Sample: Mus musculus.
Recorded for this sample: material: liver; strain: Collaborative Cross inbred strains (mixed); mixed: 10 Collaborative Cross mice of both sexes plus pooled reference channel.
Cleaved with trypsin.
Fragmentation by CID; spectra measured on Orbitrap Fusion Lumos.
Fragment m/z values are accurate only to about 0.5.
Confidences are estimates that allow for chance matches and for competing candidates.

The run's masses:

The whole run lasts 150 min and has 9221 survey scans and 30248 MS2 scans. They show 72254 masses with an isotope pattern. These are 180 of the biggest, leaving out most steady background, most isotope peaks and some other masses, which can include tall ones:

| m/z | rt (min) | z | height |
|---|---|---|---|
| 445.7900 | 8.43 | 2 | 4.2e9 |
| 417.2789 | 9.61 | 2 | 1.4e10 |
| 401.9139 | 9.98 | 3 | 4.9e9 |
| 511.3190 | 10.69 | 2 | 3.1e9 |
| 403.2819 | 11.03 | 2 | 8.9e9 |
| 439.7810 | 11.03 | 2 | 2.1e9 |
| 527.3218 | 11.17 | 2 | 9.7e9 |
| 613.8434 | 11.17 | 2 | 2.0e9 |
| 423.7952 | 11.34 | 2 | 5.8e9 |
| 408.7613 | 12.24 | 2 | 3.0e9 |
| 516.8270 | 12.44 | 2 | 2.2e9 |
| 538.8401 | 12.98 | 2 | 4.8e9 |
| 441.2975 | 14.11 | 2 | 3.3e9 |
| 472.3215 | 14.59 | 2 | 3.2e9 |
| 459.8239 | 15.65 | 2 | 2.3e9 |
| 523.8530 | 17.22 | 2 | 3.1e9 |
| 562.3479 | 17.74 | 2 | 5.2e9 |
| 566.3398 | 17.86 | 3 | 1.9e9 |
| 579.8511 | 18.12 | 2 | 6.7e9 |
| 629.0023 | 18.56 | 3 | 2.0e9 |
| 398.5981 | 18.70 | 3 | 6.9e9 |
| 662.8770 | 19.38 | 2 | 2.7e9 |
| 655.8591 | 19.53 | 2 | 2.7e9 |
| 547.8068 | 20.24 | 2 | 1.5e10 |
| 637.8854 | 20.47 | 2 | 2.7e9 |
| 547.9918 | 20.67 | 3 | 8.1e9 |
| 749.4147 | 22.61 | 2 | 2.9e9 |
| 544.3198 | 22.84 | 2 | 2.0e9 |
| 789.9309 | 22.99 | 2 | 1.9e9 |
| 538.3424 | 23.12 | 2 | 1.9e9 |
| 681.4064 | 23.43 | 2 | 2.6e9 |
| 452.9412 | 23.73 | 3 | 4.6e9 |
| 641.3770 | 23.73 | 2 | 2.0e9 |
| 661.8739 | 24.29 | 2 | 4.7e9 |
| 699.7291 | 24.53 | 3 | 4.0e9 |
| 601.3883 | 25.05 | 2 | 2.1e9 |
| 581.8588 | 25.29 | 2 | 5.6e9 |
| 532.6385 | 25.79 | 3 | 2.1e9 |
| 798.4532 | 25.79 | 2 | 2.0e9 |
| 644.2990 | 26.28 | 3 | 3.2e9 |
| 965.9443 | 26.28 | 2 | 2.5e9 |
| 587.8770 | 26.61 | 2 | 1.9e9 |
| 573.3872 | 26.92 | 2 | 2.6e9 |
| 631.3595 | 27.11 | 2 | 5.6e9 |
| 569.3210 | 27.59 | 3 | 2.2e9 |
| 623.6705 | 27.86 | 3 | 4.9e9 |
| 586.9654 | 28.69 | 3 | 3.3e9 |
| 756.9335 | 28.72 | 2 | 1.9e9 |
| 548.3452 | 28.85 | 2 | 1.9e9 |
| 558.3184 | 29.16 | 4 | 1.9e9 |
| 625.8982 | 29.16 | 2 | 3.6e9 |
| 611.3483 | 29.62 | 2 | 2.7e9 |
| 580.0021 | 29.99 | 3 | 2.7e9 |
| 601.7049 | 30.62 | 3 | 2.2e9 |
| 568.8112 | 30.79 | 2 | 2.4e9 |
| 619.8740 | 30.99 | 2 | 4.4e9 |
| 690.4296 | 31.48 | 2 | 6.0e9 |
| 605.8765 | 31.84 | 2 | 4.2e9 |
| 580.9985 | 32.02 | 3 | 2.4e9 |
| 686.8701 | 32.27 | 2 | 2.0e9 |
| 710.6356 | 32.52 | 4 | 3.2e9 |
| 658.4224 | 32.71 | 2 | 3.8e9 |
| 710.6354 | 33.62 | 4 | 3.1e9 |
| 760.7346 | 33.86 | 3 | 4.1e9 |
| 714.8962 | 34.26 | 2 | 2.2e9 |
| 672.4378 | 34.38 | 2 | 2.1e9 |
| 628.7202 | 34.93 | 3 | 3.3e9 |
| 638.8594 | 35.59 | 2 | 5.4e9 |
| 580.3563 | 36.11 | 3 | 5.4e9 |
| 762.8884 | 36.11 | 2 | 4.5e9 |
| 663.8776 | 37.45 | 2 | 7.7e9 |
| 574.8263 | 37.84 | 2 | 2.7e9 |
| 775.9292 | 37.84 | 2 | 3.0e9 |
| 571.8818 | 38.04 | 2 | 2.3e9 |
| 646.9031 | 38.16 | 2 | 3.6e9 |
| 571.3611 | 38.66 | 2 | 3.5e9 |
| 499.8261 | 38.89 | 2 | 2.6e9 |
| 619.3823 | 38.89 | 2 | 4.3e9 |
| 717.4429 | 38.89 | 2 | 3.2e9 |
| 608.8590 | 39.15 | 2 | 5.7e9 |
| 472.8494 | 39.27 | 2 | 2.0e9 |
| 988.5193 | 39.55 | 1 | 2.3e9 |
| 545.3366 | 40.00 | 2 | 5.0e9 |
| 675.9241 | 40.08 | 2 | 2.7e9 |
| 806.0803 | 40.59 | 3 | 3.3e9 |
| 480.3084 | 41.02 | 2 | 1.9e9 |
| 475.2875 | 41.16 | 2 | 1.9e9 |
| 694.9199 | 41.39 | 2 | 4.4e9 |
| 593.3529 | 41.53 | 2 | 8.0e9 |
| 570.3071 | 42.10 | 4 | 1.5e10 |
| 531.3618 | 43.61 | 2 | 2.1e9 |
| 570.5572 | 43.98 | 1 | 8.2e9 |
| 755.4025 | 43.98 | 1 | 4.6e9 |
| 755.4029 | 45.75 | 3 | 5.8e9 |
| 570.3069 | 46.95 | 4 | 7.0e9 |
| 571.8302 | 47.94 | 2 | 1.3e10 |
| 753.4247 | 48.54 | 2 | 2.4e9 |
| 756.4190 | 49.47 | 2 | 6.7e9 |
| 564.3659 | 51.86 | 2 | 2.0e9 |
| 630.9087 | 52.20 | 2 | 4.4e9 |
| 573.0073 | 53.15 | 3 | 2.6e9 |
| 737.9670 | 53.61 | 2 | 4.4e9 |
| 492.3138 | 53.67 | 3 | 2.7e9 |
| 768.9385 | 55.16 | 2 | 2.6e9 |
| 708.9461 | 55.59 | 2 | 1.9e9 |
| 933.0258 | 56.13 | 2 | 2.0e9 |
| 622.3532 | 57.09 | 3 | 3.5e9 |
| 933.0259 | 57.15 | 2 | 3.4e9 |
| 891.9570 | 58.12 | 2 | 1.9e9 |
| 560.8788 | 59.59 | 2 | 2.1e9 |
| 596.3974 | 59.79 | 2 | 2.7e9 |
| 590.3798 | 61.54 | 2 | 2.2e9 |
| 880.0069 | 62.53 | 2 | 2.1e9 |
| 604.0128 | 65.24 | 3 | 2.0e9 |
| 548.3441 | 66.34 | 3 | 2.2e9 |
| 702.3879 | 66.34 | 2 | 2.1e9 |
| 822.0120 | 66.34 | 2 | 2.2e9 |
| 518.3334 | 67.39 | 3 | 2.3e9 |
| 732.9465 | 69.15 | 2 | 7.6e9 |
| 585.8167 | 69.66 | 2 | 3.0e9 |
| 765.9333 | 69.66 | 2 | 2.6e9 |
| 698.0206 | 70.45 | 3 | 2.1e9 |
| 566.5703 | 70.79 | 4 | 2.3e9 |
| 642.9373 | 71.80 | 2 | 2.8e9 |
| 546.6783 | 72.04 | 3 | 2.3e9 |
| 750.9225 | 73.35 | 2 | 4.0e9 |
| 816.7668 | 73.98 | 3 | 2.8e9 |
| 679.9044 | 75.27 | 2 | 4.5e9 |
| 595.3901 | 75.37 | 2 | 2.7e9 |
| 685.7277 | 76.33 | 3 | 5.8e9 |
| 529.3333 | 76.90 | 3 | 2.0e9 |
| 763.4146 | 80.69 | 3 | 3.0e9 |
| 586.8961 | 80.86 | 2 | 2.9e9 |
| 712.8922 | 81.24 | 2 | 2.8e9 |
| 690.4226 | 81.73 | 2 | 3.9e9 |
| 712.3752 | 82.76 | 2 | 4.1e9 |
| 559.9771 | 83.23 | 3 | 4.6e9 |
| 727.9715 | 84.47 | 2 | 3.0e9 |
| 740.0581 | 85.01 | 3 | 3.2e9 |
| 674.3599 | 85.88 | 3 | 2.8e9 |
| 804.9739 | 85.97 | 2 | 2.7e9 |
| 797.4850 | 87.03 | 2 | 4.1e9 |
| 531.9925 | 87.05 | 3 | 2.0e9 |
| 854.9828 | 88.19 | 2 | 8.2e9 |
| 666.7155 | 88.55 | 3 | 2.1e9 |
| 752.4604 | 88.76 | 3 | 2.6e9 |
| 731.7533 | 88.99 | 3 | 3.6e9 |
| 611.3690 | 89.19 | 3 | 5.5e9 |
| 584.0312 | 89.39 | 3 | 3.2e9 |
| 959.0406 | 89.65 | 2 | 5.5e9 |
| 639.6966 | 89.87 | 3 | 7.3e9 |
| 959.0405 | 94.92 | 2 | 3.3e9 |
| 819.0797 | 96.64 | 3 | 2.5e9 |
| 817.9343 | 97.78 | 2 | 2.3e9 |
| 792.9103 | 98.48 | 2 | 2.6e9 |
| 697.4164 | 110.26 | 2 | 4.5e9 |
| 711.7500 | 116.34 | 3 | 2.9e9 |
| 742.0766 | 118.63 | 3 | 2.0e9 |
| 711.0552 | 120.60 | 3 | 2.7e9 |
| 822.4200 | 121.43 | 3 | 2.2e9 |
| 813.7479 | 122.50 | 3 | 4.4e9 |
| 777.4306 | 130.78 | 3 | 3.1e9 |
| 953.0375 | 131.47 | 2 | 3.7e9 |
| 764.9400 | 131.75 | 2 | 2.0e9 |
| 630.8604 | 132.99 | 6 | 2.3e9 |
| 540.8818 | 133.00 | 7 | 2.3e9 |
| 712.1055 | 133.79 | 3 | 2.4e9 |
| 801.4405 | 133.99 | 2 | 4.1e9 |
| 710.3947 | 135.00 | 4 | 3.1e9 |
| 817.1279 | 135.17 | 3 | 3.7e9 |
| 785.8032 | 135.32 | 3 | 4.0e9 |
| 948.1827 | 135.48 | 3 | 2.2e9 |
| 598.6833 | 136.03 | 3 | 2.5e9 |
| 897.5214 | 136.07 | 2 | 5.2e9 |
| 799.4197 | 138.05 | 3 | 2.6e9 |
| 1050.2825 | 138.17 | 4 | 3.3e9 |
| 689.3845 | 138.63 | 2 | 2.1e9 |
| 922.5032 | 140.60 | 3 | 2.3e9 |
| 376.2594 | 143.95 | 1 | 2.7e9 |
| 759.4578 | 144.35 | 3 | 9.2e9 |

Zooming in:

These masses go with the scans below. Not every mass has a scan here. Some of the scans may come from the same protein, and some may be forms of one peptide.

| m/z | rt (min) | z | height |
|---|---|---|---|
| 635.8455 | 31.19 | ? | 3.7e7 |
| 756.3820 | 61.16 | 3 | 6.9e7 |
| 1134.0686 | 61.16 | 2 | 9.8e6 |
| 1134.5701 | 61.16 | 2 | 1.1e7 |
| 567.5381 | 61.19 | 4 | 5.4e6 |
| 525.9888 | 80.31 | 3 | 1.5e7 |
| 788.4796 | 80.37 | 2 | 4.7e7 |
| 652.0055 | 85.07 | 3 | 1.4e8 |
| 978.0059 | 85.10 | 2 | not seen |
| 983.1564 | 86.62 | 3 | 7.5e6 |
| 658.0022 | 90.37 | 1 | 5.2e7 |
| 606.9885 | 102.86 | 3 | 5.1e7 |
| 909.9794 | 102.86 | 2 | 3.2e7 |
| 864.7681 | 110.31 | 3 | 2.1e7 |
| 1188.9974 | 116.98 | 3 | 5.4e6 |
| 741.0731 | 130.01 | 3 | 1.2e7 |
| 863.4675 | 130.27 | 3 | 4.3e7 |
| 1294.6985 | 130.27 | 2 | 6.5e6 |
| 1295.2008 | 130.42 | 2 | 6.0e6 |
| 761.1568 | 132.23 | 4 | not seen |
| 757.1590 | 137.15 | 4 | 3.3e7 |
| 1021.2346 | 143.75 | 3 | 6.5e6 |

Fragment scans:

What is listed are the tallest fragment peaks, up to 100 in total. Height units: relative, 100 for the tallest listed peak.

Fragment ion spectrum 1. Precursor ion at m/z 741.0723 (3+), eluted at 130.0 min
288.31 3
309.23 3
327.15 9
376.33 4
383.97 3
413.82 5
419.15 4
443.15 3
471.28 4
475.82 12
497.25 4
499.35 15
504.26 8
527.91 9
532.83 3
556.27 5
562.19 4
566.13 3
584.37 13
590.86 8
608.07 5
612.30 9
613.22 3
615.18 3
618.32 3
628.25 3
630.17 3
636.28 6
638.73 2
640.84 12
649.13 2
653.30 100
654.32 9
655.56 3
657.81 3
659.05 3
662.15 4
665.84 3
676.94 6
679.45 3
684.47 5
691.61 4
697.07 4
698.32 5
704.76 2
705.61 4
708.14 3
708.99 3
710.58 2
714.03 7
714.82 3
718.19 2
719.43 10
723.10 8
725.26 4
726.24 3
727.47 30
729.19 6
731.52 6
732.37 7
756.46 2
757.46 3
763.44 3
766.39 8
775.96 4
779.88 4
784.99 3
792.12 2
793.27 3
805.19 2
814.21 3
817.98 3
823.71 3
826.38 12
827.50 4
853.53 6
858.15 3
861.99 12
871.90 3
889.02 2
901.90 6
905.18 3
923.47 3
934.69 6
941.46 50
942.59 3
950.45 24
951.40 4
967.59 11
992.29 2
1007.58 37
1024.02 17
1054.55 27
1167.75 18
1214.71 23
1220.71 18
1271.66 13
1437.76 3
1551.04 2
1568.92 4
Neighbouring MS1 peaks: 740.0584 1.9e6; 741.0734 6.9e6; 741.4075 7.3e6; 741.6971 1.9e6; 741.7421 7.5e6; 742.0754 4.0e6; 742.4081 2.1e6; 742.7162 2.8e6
Match: [TMT6plex]-VGILDVDLC[Carbamidomethyl]GPSIPHMLR (confidence 0.99)
Source protein: Cytosolic Fe-S cluster assembly factor NUBP2 (Nubp2, Q9R061)
Assigned peaks: {"288.31": "y2+", "327.15": "y5++", "419.15": "y3+", "475.82": "y8++", "499.35": "b3+", "504.26": "y9++", "527.91": "b8++", "556.27": "y4+", "584.37": "y10++ or a4+", "612.30": "b4+", "613.22": "b4+ isotope", "640.84": "y11++", "653.30": "y5+", "654.32": "y5+ isotope", "698.32": "y12++", "719.43": "b12-H2O++", "727.47": "b5+", "766.39": "y6+", "826.38": "b6+", "827.50": "b6+ isotope", "861.99": "y15++", "923.47": "b7-H2O+", "941.46": "b7+", "942.59": "b7+ isotope", "950.45": "y8+", "951.40": "y8+ isotope", "967.59": "b16++", "1007.58": "y9+", "1024.02": "b17++", "1054.55": "b8+", "1167.75": "y10+", "1214.71": "b9+", "1271.66": "b10+", "1568.92": "b13+"}

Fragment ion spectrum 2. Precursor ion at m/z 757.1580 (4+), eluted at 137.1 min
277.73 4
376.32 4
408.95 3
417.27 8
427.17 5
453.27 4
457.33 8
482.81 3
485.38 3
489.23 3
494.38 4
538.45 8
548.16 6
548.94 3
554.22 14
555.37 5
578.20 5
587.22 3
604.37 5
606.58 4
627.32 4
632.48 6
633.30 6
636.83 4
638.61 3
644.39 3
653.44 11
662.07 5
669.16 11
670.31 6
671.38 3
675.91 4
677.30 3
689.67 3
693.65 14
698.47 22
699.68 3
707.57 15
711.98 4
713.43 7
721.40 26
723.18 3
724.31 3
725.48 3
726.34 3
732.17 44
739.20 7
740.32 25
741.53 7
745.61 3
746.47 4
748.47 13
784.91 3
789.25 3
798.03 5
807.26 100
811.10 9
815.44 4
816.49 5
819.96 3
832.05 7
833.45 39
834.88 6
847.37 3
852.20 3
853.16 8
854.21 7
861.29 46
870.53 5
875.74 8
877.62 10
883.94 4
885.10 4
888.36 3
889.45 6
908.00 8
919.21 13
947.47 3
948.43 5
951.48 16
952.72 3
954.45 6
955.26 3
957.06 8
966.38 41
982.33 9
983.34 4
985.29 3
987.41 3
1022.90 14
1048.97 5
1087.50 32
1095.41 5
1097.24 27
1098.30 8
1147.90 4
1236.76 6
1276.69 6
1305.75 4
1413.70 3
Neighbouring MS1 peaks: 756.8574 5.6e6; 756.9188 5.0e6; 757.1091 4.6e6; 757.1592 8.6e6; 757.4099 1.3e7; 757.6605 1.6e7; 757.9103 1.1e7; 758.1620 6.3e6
Match: [TMT6plex]-LNFQTPGMASHPPIPILELADHIER (confidence 0.99)
Source protein: Receptor-type tyrosine-protein phosphatase delta (Ptprd, Q64487)
Assigned peaks: {"457.33": "b2+", "554.22": "y4+", "555.37": "y4+ isotope", "604.37": "b3+", "653.44": "y11++", "669.16": "y5+", "707.57": "b11++", "732.17": "b4+", "740.32": "y6+", "807.26": "y14++", "833.45": "b5+", "853.16": "y7+", "861.29": "b14++", "875.74": "y15++", "919.21": "y16++", "951.48": "b24+++", "954.45": "y17++", "957.06": "b16-H2O++", "966.38": "b16++", "982.33": "y8+", "983.34": "y8+ isotope", "987.41": "b7+", "1022.90": "b17++", "1087.50": "b18++", "1095.41": "y9+", "1097.24": "y20++", "1413.70": "b11+"}

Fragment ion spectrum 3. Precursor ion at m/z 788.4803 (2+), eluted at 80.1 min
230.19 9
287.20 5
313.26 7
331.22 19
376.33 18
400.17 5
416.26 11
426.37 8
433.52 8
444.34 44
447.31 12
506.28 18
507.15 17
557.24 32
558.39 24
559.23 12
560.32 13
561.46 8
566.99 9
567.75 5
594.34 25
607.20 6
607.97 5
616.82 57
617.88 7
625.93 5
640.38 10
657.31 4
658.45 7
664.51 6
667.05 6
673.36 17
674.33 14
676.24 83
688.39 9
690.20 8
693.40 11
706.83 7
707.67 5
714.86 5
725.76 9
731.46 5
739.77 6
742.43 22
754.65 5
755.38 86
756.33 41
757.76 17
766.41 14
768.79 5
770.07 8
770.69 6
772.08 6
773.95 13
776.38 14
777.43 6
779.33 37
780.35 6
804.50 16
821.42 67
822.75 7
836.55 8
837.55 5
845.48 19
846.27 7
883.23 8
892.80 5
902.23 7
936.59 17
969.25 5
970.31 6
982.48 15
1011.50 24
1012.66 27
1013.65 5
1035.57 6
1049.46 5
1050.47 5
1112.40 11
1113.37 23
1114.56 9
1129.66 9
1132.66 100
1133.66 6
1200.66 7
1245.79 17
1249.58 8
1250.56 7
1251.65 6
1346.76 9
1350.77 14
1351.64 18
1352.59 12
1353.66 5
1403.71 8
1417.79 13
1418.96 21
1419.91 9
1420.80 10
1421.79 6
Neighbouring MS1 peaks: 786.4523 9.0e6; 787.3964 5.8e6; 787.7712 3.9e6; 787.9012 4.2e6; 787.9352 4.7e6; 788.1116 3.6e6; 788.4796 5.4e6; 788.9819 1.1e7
Match: [TMT6plex]-TLPVDQVFAK[TMT6plex] (confidence 0.99)
Source protein: Receptor-type tyrosine-protein phosphatase delta (Ptprd, Q64487)
Assigned peaks: {"331.22": "b1+", "376.33": "y1+", "416.26": "a2+", "426.37": "b2-H2O+", "444.34": "b2+", "447.31": "y2+", "566.99": "y8++", "594.34": "y3+", "640.38": "b4+", "693.40": "y4+", "755.38": "b5+", "756.33": "b5+ isotope", "779.33": "prec-H2O++", "804.50": "y5-NH3+", "821.42": "y5+", "936.59": "y6+", "982.48": "b7+", "1035.57": "y7+", "1129.66": "b8+", "1132.66": "y8+", "1133.66": "y8+ isotope", "1200.66": "b9+", "1245.79": "y9+"}

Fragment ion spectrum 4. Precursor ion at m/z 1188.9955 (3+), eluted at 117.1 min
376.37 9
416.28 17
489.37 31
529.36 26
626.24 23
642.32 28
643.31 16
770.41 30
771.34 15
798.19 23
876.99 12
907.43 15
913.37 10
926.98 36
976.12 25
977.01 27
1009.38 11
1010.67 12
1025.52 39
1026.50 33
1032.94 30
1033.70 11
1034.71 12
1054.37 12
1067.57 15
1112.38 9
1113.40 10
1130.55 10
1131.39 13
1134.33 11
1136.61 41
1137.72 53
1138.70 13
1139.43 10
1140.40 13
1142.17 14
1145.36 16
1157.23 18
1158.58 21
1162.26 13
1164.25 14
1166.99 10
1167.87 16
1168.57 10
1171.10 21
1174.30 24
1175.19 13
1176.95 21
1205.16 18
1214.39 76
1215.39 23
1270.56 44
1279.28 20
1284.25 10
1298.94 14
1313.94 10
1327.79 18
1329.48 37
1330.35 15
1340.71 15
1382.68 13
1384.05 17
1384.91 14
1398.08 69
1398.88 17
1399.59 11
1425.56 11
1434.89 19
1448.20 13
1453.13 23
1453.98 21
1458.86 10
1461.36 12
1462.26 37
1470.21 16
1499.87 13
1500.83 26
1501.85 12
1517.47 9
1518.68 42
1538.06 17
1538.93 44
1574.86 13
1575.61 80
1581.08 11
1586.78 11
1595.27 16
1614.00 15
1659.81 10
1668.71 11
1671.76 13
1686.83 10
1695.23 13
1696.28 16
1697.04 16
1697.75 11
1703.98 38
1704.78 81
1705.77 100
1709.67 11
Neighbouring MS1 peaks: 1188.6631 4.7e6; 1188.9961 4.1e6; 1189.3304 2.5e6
Match: [TMT6plex]-WLLQHTEYRPQ[Deamidated]VAVIC[Carbamidomethyl]GSGLGGLTAHLK[TMT6plex] as its M+1 isotope (confidence 0.80); alternatively [TMT6plex]-WLLQHTEYRPQVAVIC[Carbamidomethyl]GSGLGGLTAHLK[TMT6plex] as its M+2 isotope (confidence 0.05)
The 1 Da shift has two readings: isotope or deamidation.
Source protein: Purine nucleoside phosphorylase (Pnp, P23492)
Assigned peaks for the leading candidate: {"376.37": "y1+", "416.28": "b1+", "489.37": "y2+", "529.36": "b2+", "626.24": "y3+", "642.32": "b3+", "643.31": "b3+ isotope", "770.41": "b4+", "771.34": "b4+ isotope", "907.43": "b5+", "926.98": "b13++", "1025.52": "y8+", "1032.94": "b15++", "1113.40": "b16++", "1137.72": "b7+", "1214.39": "y21++", "1270.56": "b20++", "1298.94": "b21++", "1329.48": "y23++", "1384.05": "b23++", "1398.08": "y24++", "1462.26": "y25++", "1499.87": "y13+", "1518.68": "y26++", "1574.86": "y27++"}

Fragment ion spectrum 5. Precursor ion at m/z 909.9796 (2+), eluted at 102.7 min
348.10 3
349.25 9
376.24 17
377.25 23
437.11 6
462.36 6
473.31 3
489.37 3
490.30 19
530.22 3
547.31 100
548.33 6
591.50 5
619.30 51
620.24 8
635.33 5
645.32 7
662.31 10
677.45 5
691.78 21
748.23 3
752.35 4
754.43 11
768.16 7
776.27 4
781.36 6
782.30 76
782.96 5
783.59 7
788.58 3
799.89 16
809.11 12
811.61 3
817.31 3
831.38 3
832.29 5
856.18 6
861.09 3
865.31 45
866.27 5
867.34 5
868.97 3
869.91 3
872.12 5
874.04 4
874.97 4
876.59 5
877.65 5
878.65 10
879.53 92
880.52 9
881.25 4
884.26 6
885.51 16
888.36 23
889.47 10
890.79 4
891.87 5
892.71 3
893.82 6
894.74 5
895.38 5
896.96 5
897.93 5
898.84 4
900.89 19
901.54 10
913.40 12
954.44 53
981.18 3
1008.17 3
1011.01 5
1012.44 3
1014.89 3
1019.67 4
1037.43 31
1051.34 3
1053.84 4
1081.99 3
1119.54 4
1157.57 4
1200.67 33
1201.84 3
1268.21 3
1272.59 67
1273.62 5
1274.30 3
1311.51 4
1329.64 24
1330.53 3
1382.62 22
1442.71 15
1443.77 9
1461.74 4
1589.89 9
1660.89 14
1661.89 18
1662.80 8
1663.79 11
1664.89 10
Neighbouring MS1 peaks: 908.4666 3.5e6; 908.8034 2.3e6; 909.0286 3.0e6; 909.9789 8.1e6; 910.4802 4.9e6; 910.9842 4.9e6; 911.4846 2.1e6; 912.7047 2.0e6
Match: [TMT6plex]-FIEYMPFDGNK[TMT6plex] (confidence 0.99)
Source protein: Molybdenum cofactor biosynthesis protein 1 (Mocs1, Q5RKZ7)
Assigned peaks: {"349.25": "a1+", "376.24": "y1+", "377.25": "b1+", "462.36": "a2+", "490.30": "y2+ or b2+", "530.22": "y3-NH3+", "547.31": "y3+", "548.33": "y3+ isotope", "619.30": "b3+", "620.24": "b3+ isotope", "645.32": "y4-NH3+", "662.31": "y4+", "754.43": "a4+", "782.30": "b4+", "888.36": "y6-H2O+", "895.38": "b5-H2O+", "900.89": "prec-H2O++", "913.40": "b5+", "1037.43": "y7+", "1157.57": "b7+", "1200.67": "y8+", "1201.84": "y8+ isotope", "1272.59": "b8+", "1273.62": "b8+ isotope", "1329.64": "y9+ or b9+", "1442.71": "y10+", "1443.77": "y10+ isotope"}

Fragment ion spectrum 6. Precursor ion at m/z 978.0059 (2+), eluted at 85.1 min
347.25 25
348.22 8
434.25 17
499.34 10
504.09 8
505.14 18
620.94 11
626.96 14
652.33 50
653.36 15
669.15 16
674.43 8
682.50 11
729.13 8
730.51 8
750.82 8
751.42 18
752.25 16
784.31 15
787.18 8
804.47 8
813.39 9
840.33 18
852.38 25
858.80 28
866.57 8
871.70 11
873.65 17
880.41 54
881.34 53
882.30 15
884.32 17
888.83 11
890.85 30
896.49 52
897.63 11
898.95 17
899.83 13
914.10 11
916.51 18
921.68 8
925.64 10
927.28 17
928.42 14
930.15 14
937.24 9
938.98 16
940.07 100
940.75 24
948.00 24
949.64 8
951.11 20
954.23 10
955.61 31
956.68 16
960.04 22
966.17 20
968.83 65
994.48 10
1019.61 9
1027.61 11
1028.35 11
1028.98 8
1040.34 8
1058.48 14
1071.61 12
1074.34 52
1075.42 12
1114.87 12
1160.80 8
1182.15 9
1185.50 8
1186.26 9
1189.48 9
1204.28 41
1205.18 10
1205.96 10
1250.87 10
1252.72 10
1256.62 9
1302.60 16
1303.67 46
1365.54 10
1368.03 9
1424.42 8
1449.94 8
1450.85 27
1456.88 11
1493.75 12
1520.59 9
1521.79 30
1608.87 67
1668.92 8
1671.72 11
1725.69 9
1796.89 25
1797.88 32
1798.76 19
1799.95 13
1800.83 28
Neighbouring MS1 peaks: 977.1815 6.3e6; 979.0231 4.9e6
Match: [TMT6plex]-GFAFVEFSHLQDATR as its M+1 isotope (confidence 0.70); alternatively [TMT6plex]-GFAFVEFSHLQ[Deamidated]DATR (confidence 0.30)
The 1 Da shift has two readings: isotope or deamidation.
Source protein: RNA-binding protein 10 (Rbm10, Q99KG3)
Assigned peaks for the leading candidate: {"347.25": "y3+", "434.25": "b2+", "505.14": "b3+", "652.33": "b4+", "653.36": "b4+ isotope", "751.42": "b5+", "804.47": "b12++", "840.33": "y7+", "852.38": "a6+", "880.41": "b6+", "927.28": "y8+", "968.83": "prec-H2O++", "1027.61": "b7+", "1074.34": "y9+", "1075.42": "y9+ isotope", "1185.50": "y10-H2O+", "1302.60": "y11+", "1520.59": "y13+"}

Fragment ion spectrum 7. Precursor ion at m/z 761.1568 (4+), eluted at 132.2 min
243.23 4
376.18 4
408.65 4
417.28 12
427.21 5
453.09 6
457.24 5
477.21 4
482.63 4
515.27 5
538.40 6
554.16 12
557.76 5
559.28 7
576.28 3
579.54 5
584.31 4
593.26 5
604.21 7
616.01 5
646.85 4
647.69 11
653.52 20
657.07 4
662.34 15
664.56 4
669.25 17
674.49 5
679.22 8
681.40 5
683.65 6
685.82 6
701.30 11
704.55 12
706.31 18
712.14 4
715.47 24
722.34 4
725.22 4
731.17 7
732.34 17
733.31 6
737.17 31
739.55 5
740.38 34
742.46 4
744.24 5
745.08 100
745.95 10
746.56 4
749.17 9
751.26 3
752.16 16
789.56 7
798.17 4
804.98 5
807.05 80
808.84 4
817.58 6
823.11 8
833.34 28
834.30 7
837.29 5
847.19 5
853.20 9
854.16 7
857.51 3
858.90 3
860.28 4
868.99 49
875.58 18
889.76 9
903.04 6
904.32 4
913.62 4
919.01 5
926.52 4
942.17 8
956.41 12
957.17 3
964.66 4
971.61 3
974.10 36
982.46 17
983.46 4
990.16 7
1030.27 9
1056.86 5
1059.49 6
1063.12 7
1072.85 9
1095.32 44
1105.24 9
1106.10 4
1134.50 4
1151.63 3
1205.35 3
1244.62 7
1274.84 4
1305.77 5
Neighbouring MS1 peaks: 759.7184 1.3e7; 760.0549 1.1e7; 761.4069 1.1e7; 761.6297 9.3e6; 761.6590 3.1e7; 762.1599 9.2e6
Compared with scan 2, the neutral mass is about 16.00 Da heavier. The peaks in common include that scan's y5+, y6+, y7+, y8+, y11++, y14++, y15++ and y16++. Moved by the same mass, divided by the ion's charge: that scan's b14++ to 868.99, b16++ to 974.10, y20++ to 1105.24.
Match: [TMT6plex]-LNFQTPGM[Oxidation]ASHPPIPILELADHIER (confidence 0.99)
Source protein: Receptor-type tyrosine-protein phosphatase delta (Ptprd, Q64487)
Assigned peaks: {"417.28": "y3+", "457.24": "b2+", "554.16": "y4+", "576.28": "a3+", "604.21": "b3+", "653.52": "y11++", "669.25": "y5+", "701.30": "y12-NH3++ or y12-H2O++", "715.47": "b11++ or b4-NH3+", "732.34": "b4+", "733.31": "b4+ isotope", "737.17": "y20+++", "740.38": "y6+", "807.05": "y14++", "833.34": "b5+", "834.30": "b5+ isotope", "853.20": "y7+", "868.99": "b14++", "875.58": "y15++", "919.01": "y16++", "974.10": "b16++", "982.46": "y8+", "983.46": "y8+ isotope", "1030.27": "b17++", "1095.32": "y9+ or b18++", "1105.24": "y20++", "1134.50": "b8+", "1151.63": "b19++", "1244.62": "b21++", "1305.77": "y11+"}

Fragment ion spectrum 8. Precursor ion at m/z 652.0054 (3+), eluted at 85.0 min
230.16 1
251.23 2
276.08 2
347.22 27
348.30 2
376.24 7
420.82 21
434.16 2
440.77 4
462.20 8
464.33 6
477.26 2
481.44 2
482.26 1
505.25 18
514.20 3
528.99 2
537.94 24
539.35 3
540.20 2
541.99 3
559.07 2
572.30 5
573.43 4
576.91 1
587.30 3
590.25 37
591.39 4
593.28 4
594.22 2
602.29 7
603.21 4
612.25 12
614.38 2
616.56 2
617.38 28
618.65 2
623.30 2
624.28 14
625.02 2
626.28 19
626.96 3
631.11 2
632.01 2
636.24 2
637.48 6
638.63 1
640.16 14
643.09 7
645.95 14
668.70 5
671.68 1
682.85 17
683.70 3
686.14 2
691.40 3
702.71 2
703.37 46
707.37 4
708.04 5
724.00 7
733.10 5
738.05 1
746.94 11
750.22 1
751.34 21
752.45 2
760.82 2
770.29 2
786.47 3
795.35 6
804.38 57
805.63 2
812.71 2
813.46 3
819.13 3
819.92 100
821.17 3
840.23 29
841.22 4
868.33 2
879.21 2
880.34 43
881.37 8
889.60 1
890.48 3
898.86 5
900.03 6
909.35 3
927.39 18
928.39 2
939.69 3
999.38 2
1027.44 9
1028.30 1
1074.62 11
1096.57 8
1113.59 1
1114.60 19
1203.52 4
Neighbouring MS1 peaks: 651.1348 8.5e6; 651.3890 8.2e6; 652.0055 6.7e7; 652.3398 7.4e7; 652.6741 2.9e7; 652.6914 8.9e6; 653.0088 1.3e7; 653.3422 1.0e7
Match: [TMT6plex]-GFAFVEFSHLQDATR (confidence 0.99)
Source protein: RNA-binding protein 10 (Rbm10, Q99KG3)
Assigned peaks: {"347.22": "y3+", "420.82": "y7++", "462.20": "y4+", "464.33": "y8++", "477.26": "a3+", "505.25": "b3+", "514.20": "b7++", "537.94": "y9++", "572.30": "y5-H2O+", "590.25": "y5+", "591.39": "y5+ isotope", "602.29": "y10++", "617.38": "b9-H2O++", "624.28": "a4+", "626.28": "b9++", "645.95": "prec-H2O+++", "682.85": "b10++", "703.37": "y6+", "746.94": "b11++", "751.34": "b5+", "752.45": "b5+ isotope", "760.82": "y13++", "804.38": "b12++", "840.23": "b13++ or y7+", "880.34": "b6+", "881.37": "b6+ isotope", "890.48": "b14++", "927.39": "y8+", "928.39": "y8+ isotope", "1027.44": "b7+", "1028.30": "b7+ isotope", "1074.62": "y9+", "1096.57": "b8-H2O+", "1114.60": "b8+", "1203.52": "y10+"}

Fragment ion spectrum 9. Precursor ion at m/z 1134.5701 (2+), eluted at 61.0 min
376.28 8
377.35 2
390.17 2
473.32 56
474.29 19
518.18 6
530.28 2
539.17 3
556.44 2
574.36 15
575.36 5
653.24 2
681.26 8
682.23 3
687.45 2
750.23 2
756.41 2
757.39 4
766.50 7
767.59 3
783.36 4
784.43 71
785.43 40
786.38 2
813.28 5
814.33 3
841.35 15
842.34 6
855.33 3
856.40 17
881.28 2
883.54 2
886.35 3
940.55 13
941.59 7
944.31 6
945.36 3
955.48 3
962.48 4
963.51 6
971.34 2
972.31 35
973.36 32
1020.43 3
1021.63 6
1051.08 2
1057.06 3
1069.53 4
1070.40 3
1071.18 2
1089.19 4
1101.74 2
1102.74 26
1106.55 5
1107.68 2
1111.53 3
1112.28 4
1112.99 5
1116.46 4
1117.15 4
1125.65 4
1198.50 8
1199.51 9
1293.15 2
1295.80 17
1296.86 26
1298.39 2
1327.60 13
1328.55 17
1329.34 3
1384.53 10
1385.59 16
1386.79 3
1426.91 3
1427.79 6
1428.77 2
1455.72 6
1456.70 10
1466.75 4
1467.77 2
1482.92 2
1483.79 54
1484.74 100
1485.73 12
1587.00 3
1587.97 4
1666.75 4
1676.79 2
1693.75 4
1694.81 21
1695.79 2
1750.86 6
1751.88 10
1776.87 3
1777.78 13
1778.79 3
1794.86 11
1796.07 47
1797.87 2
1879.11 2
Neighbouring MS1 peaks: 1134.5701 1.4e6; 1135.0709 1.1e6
Match: [TMT6plex]-C[Carbamidomethyl]QYC[Carbamidomethyl]MPEEGVPLTPK[TMT6plex] as its M+1 isotope (confidence 0.99)
Source protein: Molybdenum cofactor biosynthesis protein 1 (Mocs1, Q5RKZ7)
Assigned peaks: {"376.28": "y1+", "377.35": "y1+ isotope", "390.17": "b1+", "473.32": "y2+", "474.29": "y2+ isotope", "518.18": "b2+", "574.36": "y3+", "575.36": "y3+ isotope", "653.24": "a3+", "681.26": "b3+", "682.23": "b3+ isotope", "687.45": "y4+", "766.50": "y5-H2O+", "784.43": "y5+", "785.43": "y5+ isotope", "813.28": "a4+", "841.35": "b4+", "842.34": "b4+ isotope", "883.54": "y6+", "940.55": "y7+", "941.59": "y7+ isotope", "944.31": "a5+", "955.48": "b5-NH3+", "972.31": "b5+", "1198.50": "b7+", "1295.80": "y10+", "1327.60": "b8+", "1384.53": "b9+", "1426.91": "y11+", "1483.79": "b10+", "1587.00": "y12+", "1587.97": "y12+ isotope", "1676.79": "b12-NH3+", "1693.75": "b12+", "1776.87": "b13-H2O+", "1777.78": "b13-NH3+", "1778.79": "b13-NH3+ isotope", "1794.86": "b13+"}

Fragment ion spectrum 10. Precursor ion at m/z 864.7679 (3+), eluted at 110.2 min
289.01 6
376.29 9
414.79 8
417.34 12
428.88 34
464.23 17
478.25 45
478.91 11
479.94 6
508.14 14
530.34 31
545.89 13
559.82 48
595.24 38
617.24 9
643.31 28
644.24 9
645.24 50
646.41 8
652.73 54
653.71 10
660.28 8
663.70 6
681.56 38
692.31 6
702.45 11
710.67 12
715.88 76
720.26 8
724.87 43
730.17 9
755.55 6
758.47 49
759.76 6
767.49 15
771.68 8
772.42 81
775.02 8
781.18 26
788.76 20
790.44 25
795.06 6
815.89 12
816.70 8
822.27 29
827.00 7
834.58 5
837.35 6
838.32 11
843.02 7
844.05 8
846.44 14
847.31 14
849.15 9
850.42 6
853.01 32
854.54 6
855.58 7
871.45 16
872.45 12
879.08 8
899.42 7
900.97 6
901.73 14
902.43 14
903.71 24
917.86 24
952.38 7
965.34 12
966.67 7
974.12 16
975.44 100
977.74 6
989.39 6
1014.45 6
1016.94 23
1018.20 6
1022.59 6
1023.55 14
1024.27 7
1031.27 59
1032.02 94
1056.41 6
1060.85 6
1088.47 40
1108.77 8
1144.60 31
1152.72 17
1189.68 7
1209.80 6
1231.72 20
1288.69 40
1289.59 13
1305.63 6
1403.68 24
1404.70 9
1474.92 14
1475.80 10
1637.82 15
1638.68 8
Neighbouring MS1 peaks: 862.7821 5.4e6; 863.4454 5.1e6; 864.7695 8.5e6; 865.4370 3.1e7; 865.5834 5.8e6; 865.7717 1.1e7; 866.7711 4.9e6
Match: [TMT6plex]-MFHPNVYADGSIC[Carbamidomethyl]LDILQNR (confidence 0.99)
Source protein: Ubiquitin-conjugating enzyme E2 A (Ube2a, Q9Z255) (or a close relative)
Assigned peaks: {"289.01": "y2+", "417.34": "y3+", "428.88": "b5++", "478.25": "b6++", "508.14": "b2+", "530.34": "y4+", "559.82": "b7++", "595.24": "b8++", "617.24": "a3+", "643.31": "y5+", "644.24": "y5+ isotope", "645.24": "b3+ or y11++", "652.73": "b9++", "681.56": "b10++", "702.45": "y12++", "715.88": "b11-H2O++", "724.87": "b11++", "758.47": "y6+", "772.42": "b12-H2O++", "781.18": "b12++", "838.32": "b5-H2O+", "854.54": "y7-NH3+", "871.45": "y7+", "917.86": "b14++", "975.44": "b15++", "1014.45": "y8-NH3+", "1031.27": "y8+", "1032.02": "b16++", "1088.47": "b17++", "1144.60": "y9+", "1152.72": "b18++", "1189.68": "b8+", "1209.80": "b19++", "1231.72": "y10+", "1288.69": "y11+", "1289.59": "y11+ isotope", "1403.68": "y12+", "1404.70": "y12+ isotope", "1474.92": "y13+", "1475.80": "y13+ isotope", "1637.82": "y14+", "1638.68": "y14+ isotope"}

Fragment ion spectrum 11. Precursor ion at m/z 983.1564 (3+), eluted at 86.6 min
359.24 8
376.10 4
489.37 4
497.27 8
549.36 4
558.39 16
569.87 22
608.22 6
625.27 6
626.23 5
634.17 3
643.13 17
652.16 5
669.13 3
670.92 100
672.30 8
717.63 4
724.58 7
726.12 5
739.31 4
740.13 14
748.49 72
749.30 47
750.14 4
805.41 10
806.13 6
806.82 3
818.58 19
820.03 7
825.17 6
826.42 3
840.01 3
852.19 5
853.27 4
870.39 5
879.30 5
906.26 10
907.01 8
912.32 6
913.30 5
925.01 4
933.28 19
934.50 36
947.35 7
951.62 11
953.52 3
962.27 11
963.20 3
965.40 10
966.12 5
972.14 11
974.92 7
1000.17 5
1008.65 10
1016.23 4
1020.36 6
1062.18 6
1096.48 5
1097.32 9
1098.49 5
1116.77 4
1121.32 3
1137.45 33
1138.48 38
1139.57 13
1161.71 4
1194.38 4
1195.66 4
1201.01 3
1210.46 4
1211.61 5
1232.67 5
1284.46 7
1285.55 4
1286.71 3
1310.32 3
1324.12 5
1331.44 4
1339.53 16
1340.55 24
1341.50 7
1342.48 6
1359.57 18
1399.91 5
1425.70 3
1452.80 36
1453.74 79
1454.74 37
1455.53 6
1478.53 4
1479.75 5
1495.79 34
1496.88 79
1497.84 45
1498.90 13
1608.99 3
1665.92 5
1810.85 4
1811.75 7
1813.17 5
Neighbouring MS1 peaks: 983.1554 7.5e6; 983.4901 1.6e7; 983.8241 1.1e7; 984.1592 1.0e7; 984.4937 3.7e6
Match: [TMT6plex]-EAQIFDYNEIPNFPQSTVQGHAGR (confidence 0.99)
Source protein: Purine nucleoside phosphorylase (Pnp, P23492)
Assigned peaks: {"359.24": "b1+", "497.27": "y5+", "558.39": "b3+", "608.22": "y6-NH3+", "625.27": "y6+", "643.13": "y12++", "672.30": "y18+++", "748.49": "y14++", "805.41": "y15++", "818.58": "b5+", "906.26": "b13++", "912.32": "y9+", "933.28": "b6+", "1062.18": "b16++", "1096.48": "b7+", "1137.45": "y11+", "1195.66": "y21++", "1210.46": "b8+", "1339.53": "b9+", "1452.80": "b10+", "1495.79": "y14+", "1608.99": "y15+", "1810.85": "b13+"}

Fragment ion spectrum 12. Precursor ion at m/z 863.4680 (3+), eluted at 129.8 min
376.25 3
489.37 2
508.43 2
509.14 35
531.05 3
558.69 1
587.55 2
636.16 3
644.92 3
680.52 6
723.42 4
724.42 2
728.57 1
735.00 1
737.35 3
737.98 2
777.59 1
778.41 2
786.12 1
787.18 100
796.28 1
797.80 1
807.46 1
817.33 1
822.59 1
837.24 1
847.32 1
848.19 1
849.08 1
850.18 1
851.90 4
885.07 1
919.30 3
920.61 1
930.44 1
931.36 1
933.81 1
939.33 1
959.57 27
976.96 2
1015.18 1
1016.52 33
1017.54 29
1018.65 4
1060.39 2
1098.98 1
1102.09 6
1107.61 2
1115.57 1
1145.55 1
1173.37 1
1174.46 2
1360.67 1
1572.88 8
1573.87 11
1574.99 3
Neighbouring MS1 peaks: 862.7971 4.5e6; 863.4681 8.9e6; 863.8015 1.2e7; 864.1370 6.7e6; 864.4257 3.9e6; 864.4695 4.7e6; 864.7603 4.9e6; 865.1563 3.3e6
Match: [TMT6plex]-LDEETNELDANVPPVSFLK[TMT6plex] (confidence 0.99)
Source protein: Phosphatidylcholine translocator ABCB4 (Abcb4, P21440)
Assigned peaks: {"376.25": "y1+", "509.14": "y7++", "644.92": "b9++", "680.52": "b10++", "723.42": "y4+", "724.42": "y4+ isotope", "737.35": "b11++", "787.18": "b12++", "919.30": "y6+", "1016.52": "y7+", "1572.88": "b12+"}

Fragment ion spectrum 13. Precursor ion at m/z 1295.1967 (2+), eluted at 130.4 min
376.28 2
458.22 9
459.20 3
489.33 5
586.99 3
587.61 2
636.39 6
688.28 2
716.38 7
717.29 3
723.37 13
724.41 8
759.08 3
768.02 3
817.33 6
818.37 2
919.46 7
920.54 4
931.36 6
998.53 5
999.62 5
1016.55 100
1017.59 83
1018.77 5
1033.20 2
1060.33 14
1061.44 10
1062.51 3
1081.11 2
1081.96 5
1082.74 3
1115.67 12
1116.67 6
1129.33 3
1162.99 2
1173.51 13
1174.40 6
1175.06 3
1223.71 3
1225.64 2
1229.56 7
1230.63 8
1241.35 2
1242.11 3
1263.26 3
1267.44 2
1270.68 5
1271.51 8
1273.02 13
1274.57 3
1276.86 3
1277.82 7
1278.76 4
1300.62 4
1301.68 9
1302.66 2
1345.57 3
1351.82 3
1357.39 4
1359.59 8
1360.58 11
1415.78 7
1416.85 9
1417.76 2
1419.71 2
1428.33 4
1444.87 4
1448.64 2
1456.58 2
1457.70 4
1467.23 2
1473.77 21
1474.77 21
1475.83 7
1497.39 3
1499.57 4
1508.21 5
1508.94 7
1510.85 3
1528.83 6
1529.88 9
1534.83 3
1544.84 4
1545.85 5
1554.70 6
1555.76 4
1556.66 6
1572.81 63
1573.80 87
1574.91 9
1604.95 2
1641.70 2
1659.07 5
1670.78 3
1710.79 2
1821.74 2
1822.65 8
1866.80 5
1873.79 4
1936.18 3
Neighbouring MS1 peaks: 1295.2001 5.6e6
Compared with scan 12, this peptide measures about 1.00 Da heavier. The peaks in common include scan 12's y1+, y4+, y6+ and y7+.
Match: [TMT6plex]-LDEETNELDAN[Deamidated]VPPVSFLK[TMT6plex] (confidence 0.75); alternatively [TMT6plex]-LDEETNELDANVPPVSFLK[TMT6plex] as its M+1 isotope (confidence 0.10)
The 1 Da shift has two readings: isotope or deamidation.
Source protein: Phosphatidylcholine translocator ABCB4 (Abcb4, P21440)
Assigned peaks for the leading candidate: {"376.28": "y1+", "458.22": "b2+", "459.20": "b2+ isotope", "489.33": "y2+", "636.39": "y3+", "688.28": "a4+", "716.38": "b4+", "717.29": "b4+ isotope", "723.37": "y4+", "724.41": "y4+ isotope", "817.33": "b5+", "818.37": "b5+ isotope", "919.46": "y6+", "920.54": "y6+ isotope", "931.36": "b6+", "998.53": "y7-H2O+", "1016.55": "y7+", "1060.33": "b7+", "1061.44": "b7+ isotope", "1115.67": "y8+", "1116.67": "y8+ isotope", "1173.51": "b8+", "1174.40": "b8+ isotope", "1230.63": "y9+", "1271.51": "b9-NH3+", "1301.68": "y10+", "1302.66": "y10+ isotope", "1359.59": "b10+", "1416.85": "y11+", "1417.76": "y11+ isotope", "1456.58": "b11-H2O+", "1529.88": "y12+", "1556.66": "b12-NH3+", "1573.80": "b12+", "1574.91": "b12+ isotope", "1670.78": "b13+", "1866.80": "b15+"}

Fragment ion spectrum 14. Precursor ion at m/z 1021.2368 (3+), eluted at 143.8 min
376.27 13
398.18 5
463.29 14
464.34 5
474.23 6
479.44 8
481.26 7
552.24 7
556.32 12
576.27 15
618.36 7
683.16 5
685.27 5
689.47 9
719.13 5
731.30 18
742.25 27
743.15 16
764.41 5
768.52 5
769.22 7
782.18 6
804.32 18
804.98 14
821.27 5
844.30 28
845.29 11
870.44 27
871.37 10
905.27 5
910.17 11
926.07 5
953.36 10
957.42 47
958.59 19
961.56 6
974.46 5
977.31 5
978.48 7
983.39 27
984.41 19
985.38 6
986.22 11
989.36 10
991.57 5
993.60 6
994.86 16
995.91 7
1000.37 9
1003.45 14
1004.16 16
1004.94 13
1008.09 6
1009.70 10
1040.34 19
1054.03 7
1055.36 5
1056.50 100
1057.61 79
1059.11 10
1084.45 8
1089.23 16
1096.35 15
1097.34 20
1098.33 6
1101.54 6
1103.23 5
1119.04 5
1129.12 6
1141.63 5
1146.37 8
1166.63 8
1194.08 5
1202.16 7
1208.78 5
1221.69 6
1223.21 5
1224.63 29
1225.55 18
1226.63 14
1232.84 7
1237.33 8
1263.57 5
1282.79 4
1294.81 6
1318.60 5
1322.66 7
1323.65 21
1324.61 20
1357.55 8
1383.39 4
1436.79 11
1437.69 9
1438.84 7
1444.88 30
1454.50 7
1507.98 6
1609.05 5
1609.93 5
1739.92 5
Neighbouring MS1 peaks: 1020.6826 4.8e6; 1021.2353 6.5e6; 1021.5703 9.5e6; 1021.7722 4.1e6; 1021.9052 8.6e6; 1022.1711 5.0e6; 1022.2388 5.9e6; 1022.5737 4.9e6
Match: [TMT6plex]-EDGSIIIVPATQTAIVQLLQGEHMLR (confidence 0.99)
Source protein: WD repeat-containing protein 7 (Wdr7, Q920I9)
Assigned peaks: {"474.23": "b2+", "556.32": "y4+", "685.27": "y5+", "731.30": "b5+", "742.25": "y6+", "743.15": "y6+ isotope", "804.98": "y14++", "844.30": "b6+", "845.29": "b6+ isotope", "870.44": "y7+ or b15++", "957.42": "b7+", "958.59": "b7+ isotope", "974.46": "b17-H2O++", "983.39": "y8+", "984.41": "y8+ isotope", "1003.45": "y18++", "1040.34": "b18++", "1056.50": "b8+", "1057.61": "b8+ isotope", "1096.35": "y9+ or b19++", "1166.63": "y21++", "1224.63": "b10+ or y10+", "1294.81": "y24++", "1323.65": "y11+", "1324.61": "y11+ isotope", "1436.79": "y12+", "1437.69": "y12+ isotope"}

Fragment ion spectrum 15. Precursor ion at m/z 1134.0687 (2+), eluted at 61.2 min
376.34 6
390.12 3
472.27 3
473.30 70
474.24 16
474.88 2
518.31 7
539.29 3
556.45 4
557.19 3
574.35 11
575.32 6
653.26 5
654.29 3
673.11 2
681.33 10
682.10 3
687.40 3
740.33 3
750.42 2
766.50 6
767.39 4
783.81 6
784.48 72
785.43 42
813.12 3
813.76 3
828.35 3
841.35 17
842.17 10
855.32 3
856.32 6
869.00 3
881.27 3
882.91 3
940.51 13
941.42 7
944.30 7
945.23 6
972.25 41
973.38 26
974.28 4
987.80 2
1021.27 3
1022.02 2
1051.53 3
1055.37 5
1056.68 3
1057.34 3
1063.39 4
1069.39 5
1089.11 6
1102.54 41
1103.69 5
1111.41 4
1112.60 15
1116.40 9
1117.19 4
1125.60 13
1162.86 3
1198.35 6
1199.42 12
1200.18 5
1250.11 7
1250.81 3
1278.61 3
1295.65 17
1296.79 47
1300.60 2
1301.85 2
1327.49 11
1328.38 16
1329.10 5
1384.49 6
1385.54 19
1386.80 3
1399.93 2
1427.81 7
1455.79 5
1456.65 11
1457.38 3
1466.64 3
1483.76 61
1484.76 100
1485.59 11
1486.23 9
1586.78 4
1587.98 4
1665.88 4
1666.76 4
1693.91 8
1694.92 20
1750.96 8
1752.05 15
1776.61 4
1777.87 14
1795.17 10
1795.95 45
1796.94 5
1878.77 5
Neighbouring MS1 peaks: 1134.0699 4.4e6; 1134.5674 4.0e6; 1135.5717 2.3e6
Match: [TMT6plex]-C[Carbamidomethyl]QYC[Carbamidomethyl]MPEEGVPLTPK[TMT6plex] (confidence 0.99)
Source protein: Molybdenum cofactor biosynthesis protein 1 (Mocs1, Q5RKZ7)
Assigned peaks: {"376.34": "y1+", "390.12": "b1+", "473.30": "y2+", "474.24": "y2+ isotope", "518.31": "b2+", "574.35": "y3+", "653.26": "a3+", "681.33": "b3+", "687.40": "y4+", "766.50": "y5-H2O+", "784.48": "y5+", "785.43": "y5+ isotope", "841.35": "b4+", "842.17": "b4+ isotope", "940.51": "y7+", "941.42": "y7+ isotope", "944.30": "a5+", "972.25": "b5+", "973.38": "b5+ isotope", "1069.39": "b6+", "1198.35": "b7+", "1278.61": "y10-NH3+", "1295.65": "y10+", "1327.49": "b8+", "1384.49": "b9+", "1466.64": "b10-NH3+", "1483.76": "b10+", "1586.78": "y12+", "1587.98": "y12+ isotope", "1777.87": "b13-NH3+"}

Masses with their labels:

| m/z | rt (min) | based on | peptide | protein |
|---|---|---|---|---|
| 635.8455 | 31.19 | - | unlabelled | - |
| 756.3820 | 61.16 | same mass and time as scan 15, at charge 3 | [TMT6plex]-C[Carbamidomethyl]QYC[Carbamidomethyl]MPEEGVPLTPK[TMT6plex] | Mocs1 |
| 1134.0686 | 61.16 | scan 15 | [TMT6plex]-C[Carbamidomethyl]QYC[Carbamidomethyl]MPEEGVPLTPK[TMT6plex] | Mocs1 |
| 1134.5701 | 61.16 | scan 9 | [TMT6plex]-C[Carbamidomethyl]QYC[Carbamidomethyl]MPEEGVPLTPK[TMT6plex] as its M+1 isotope | Mocs1 |
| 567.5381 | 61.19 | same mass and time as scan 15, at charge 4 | [TMT6plex]-C[Carbamidomethyl]QYC[Carbamidomethyl]MPEEGVPLTPK[TMT6plex] | Mocs1 |
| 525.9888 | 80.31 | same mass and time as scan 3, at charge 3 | [TMT6plex]-TLPVDQVFAK[TMT6plex] | Ptprd |
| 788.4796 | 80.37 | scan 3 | [TMT6plex]-TLPVDQVFAK[TMT6plex] | Ptprd |
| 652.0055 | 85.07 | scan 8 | [TMT6plex]-GFAFVEFSHLQDATR | Rbm10 |
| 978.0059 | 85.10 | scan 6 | [TMT6plex]-GFAFVEFSHLQDATR as its M+1 isotope (uncertain) | Rbm10 |
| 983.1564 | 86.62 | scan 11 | [TMT6plex]-EAQIFDYNEIPNFPQSTVQGHAGR | Pnp |
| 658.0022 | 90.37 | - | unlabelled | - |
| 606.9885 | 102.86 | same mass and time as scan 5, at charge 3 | [TMT6plex]-FIEYMPFDGNK[TMT6plex] | Mocs1 |
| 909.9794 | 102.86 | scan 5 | [TMT6plex]-FIEYMPFDGNK[TMT6plex] | Mocs1 |
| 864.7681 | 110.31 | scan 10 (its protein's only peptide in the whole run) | [TMT6plex]-MFHPNVYADGSIC[Carbamidomethyl]LDILQNR | Ube2a (or a close relative) (rests on one peptide) |
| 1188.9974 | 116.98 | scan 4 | [TMT6plex]-WLLQHTEYRPQ[Deamidated]VAVIC[Carbamidomethyl]GSGLGGLTAHLK[TMT6plex] as its M+1 isotope (uncertain) | Pnp |
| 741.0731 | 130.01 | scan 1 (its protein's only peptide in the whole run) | [TMT6plex]-VGILDVDLC[Carbamidomethyl]GPSIPHMLR | Nubp2 (rests on one peptide) |
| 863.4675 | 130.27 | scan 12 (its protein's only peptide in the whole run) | [TMT6plex]-LDEETNELDANVPPVSFLK[TMT6plex] | Abcb4 (rests on one peptide) |
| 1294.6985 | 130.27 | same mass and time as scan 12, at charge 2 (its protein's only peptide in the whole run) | [TMT6plex]-LDEETNELDANVPPVSFLK[TMT6plex] | Abcb4 (rests on one peptide) |
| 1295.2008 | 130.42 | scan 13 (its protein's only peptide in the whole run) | [TMT6plex]-LDEETNELDAN[Deamidated]VPPVSFLK[TMT6plex] (uncertain) | Abcb4 (rests on one peptide) |
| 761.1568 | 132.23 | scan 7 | [TMT6plex]-LNFQTPGM[Oxidation]ASHPPIPILELADHIER | Ptprd |
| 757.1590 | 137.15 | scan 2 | [TMT6plex]-LNFQTPGMASHPPIPILELADHIER | Ptprd |
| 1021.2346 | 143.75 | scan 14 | [TMT6plex]-EDGSIIIVPATQTAIVQLLQGEHMLR | Wdr7 |

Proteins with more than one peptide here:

- Scans 2, 3 and 7: 2 peptides of Receptor-type tyrosine-protein phosphatase delta (Ptprd, Q64487). These scans cover residues 1013-1022 and 1324-1348 of its 1912 residues.
- Scans 4 and 11: 2 peptides of Purine nucleoside phosphorylase (Pnp, P23492). These scans cover residues 16-67 of its 289 residues.
- Scans 5, 9 and 15: 2 peptides of Molybdenum cofactor biosynthesis protein 1 (Mocs1, Q5RKZ7). These scans cover residues 84-98 and 245-255 of its 636 residues.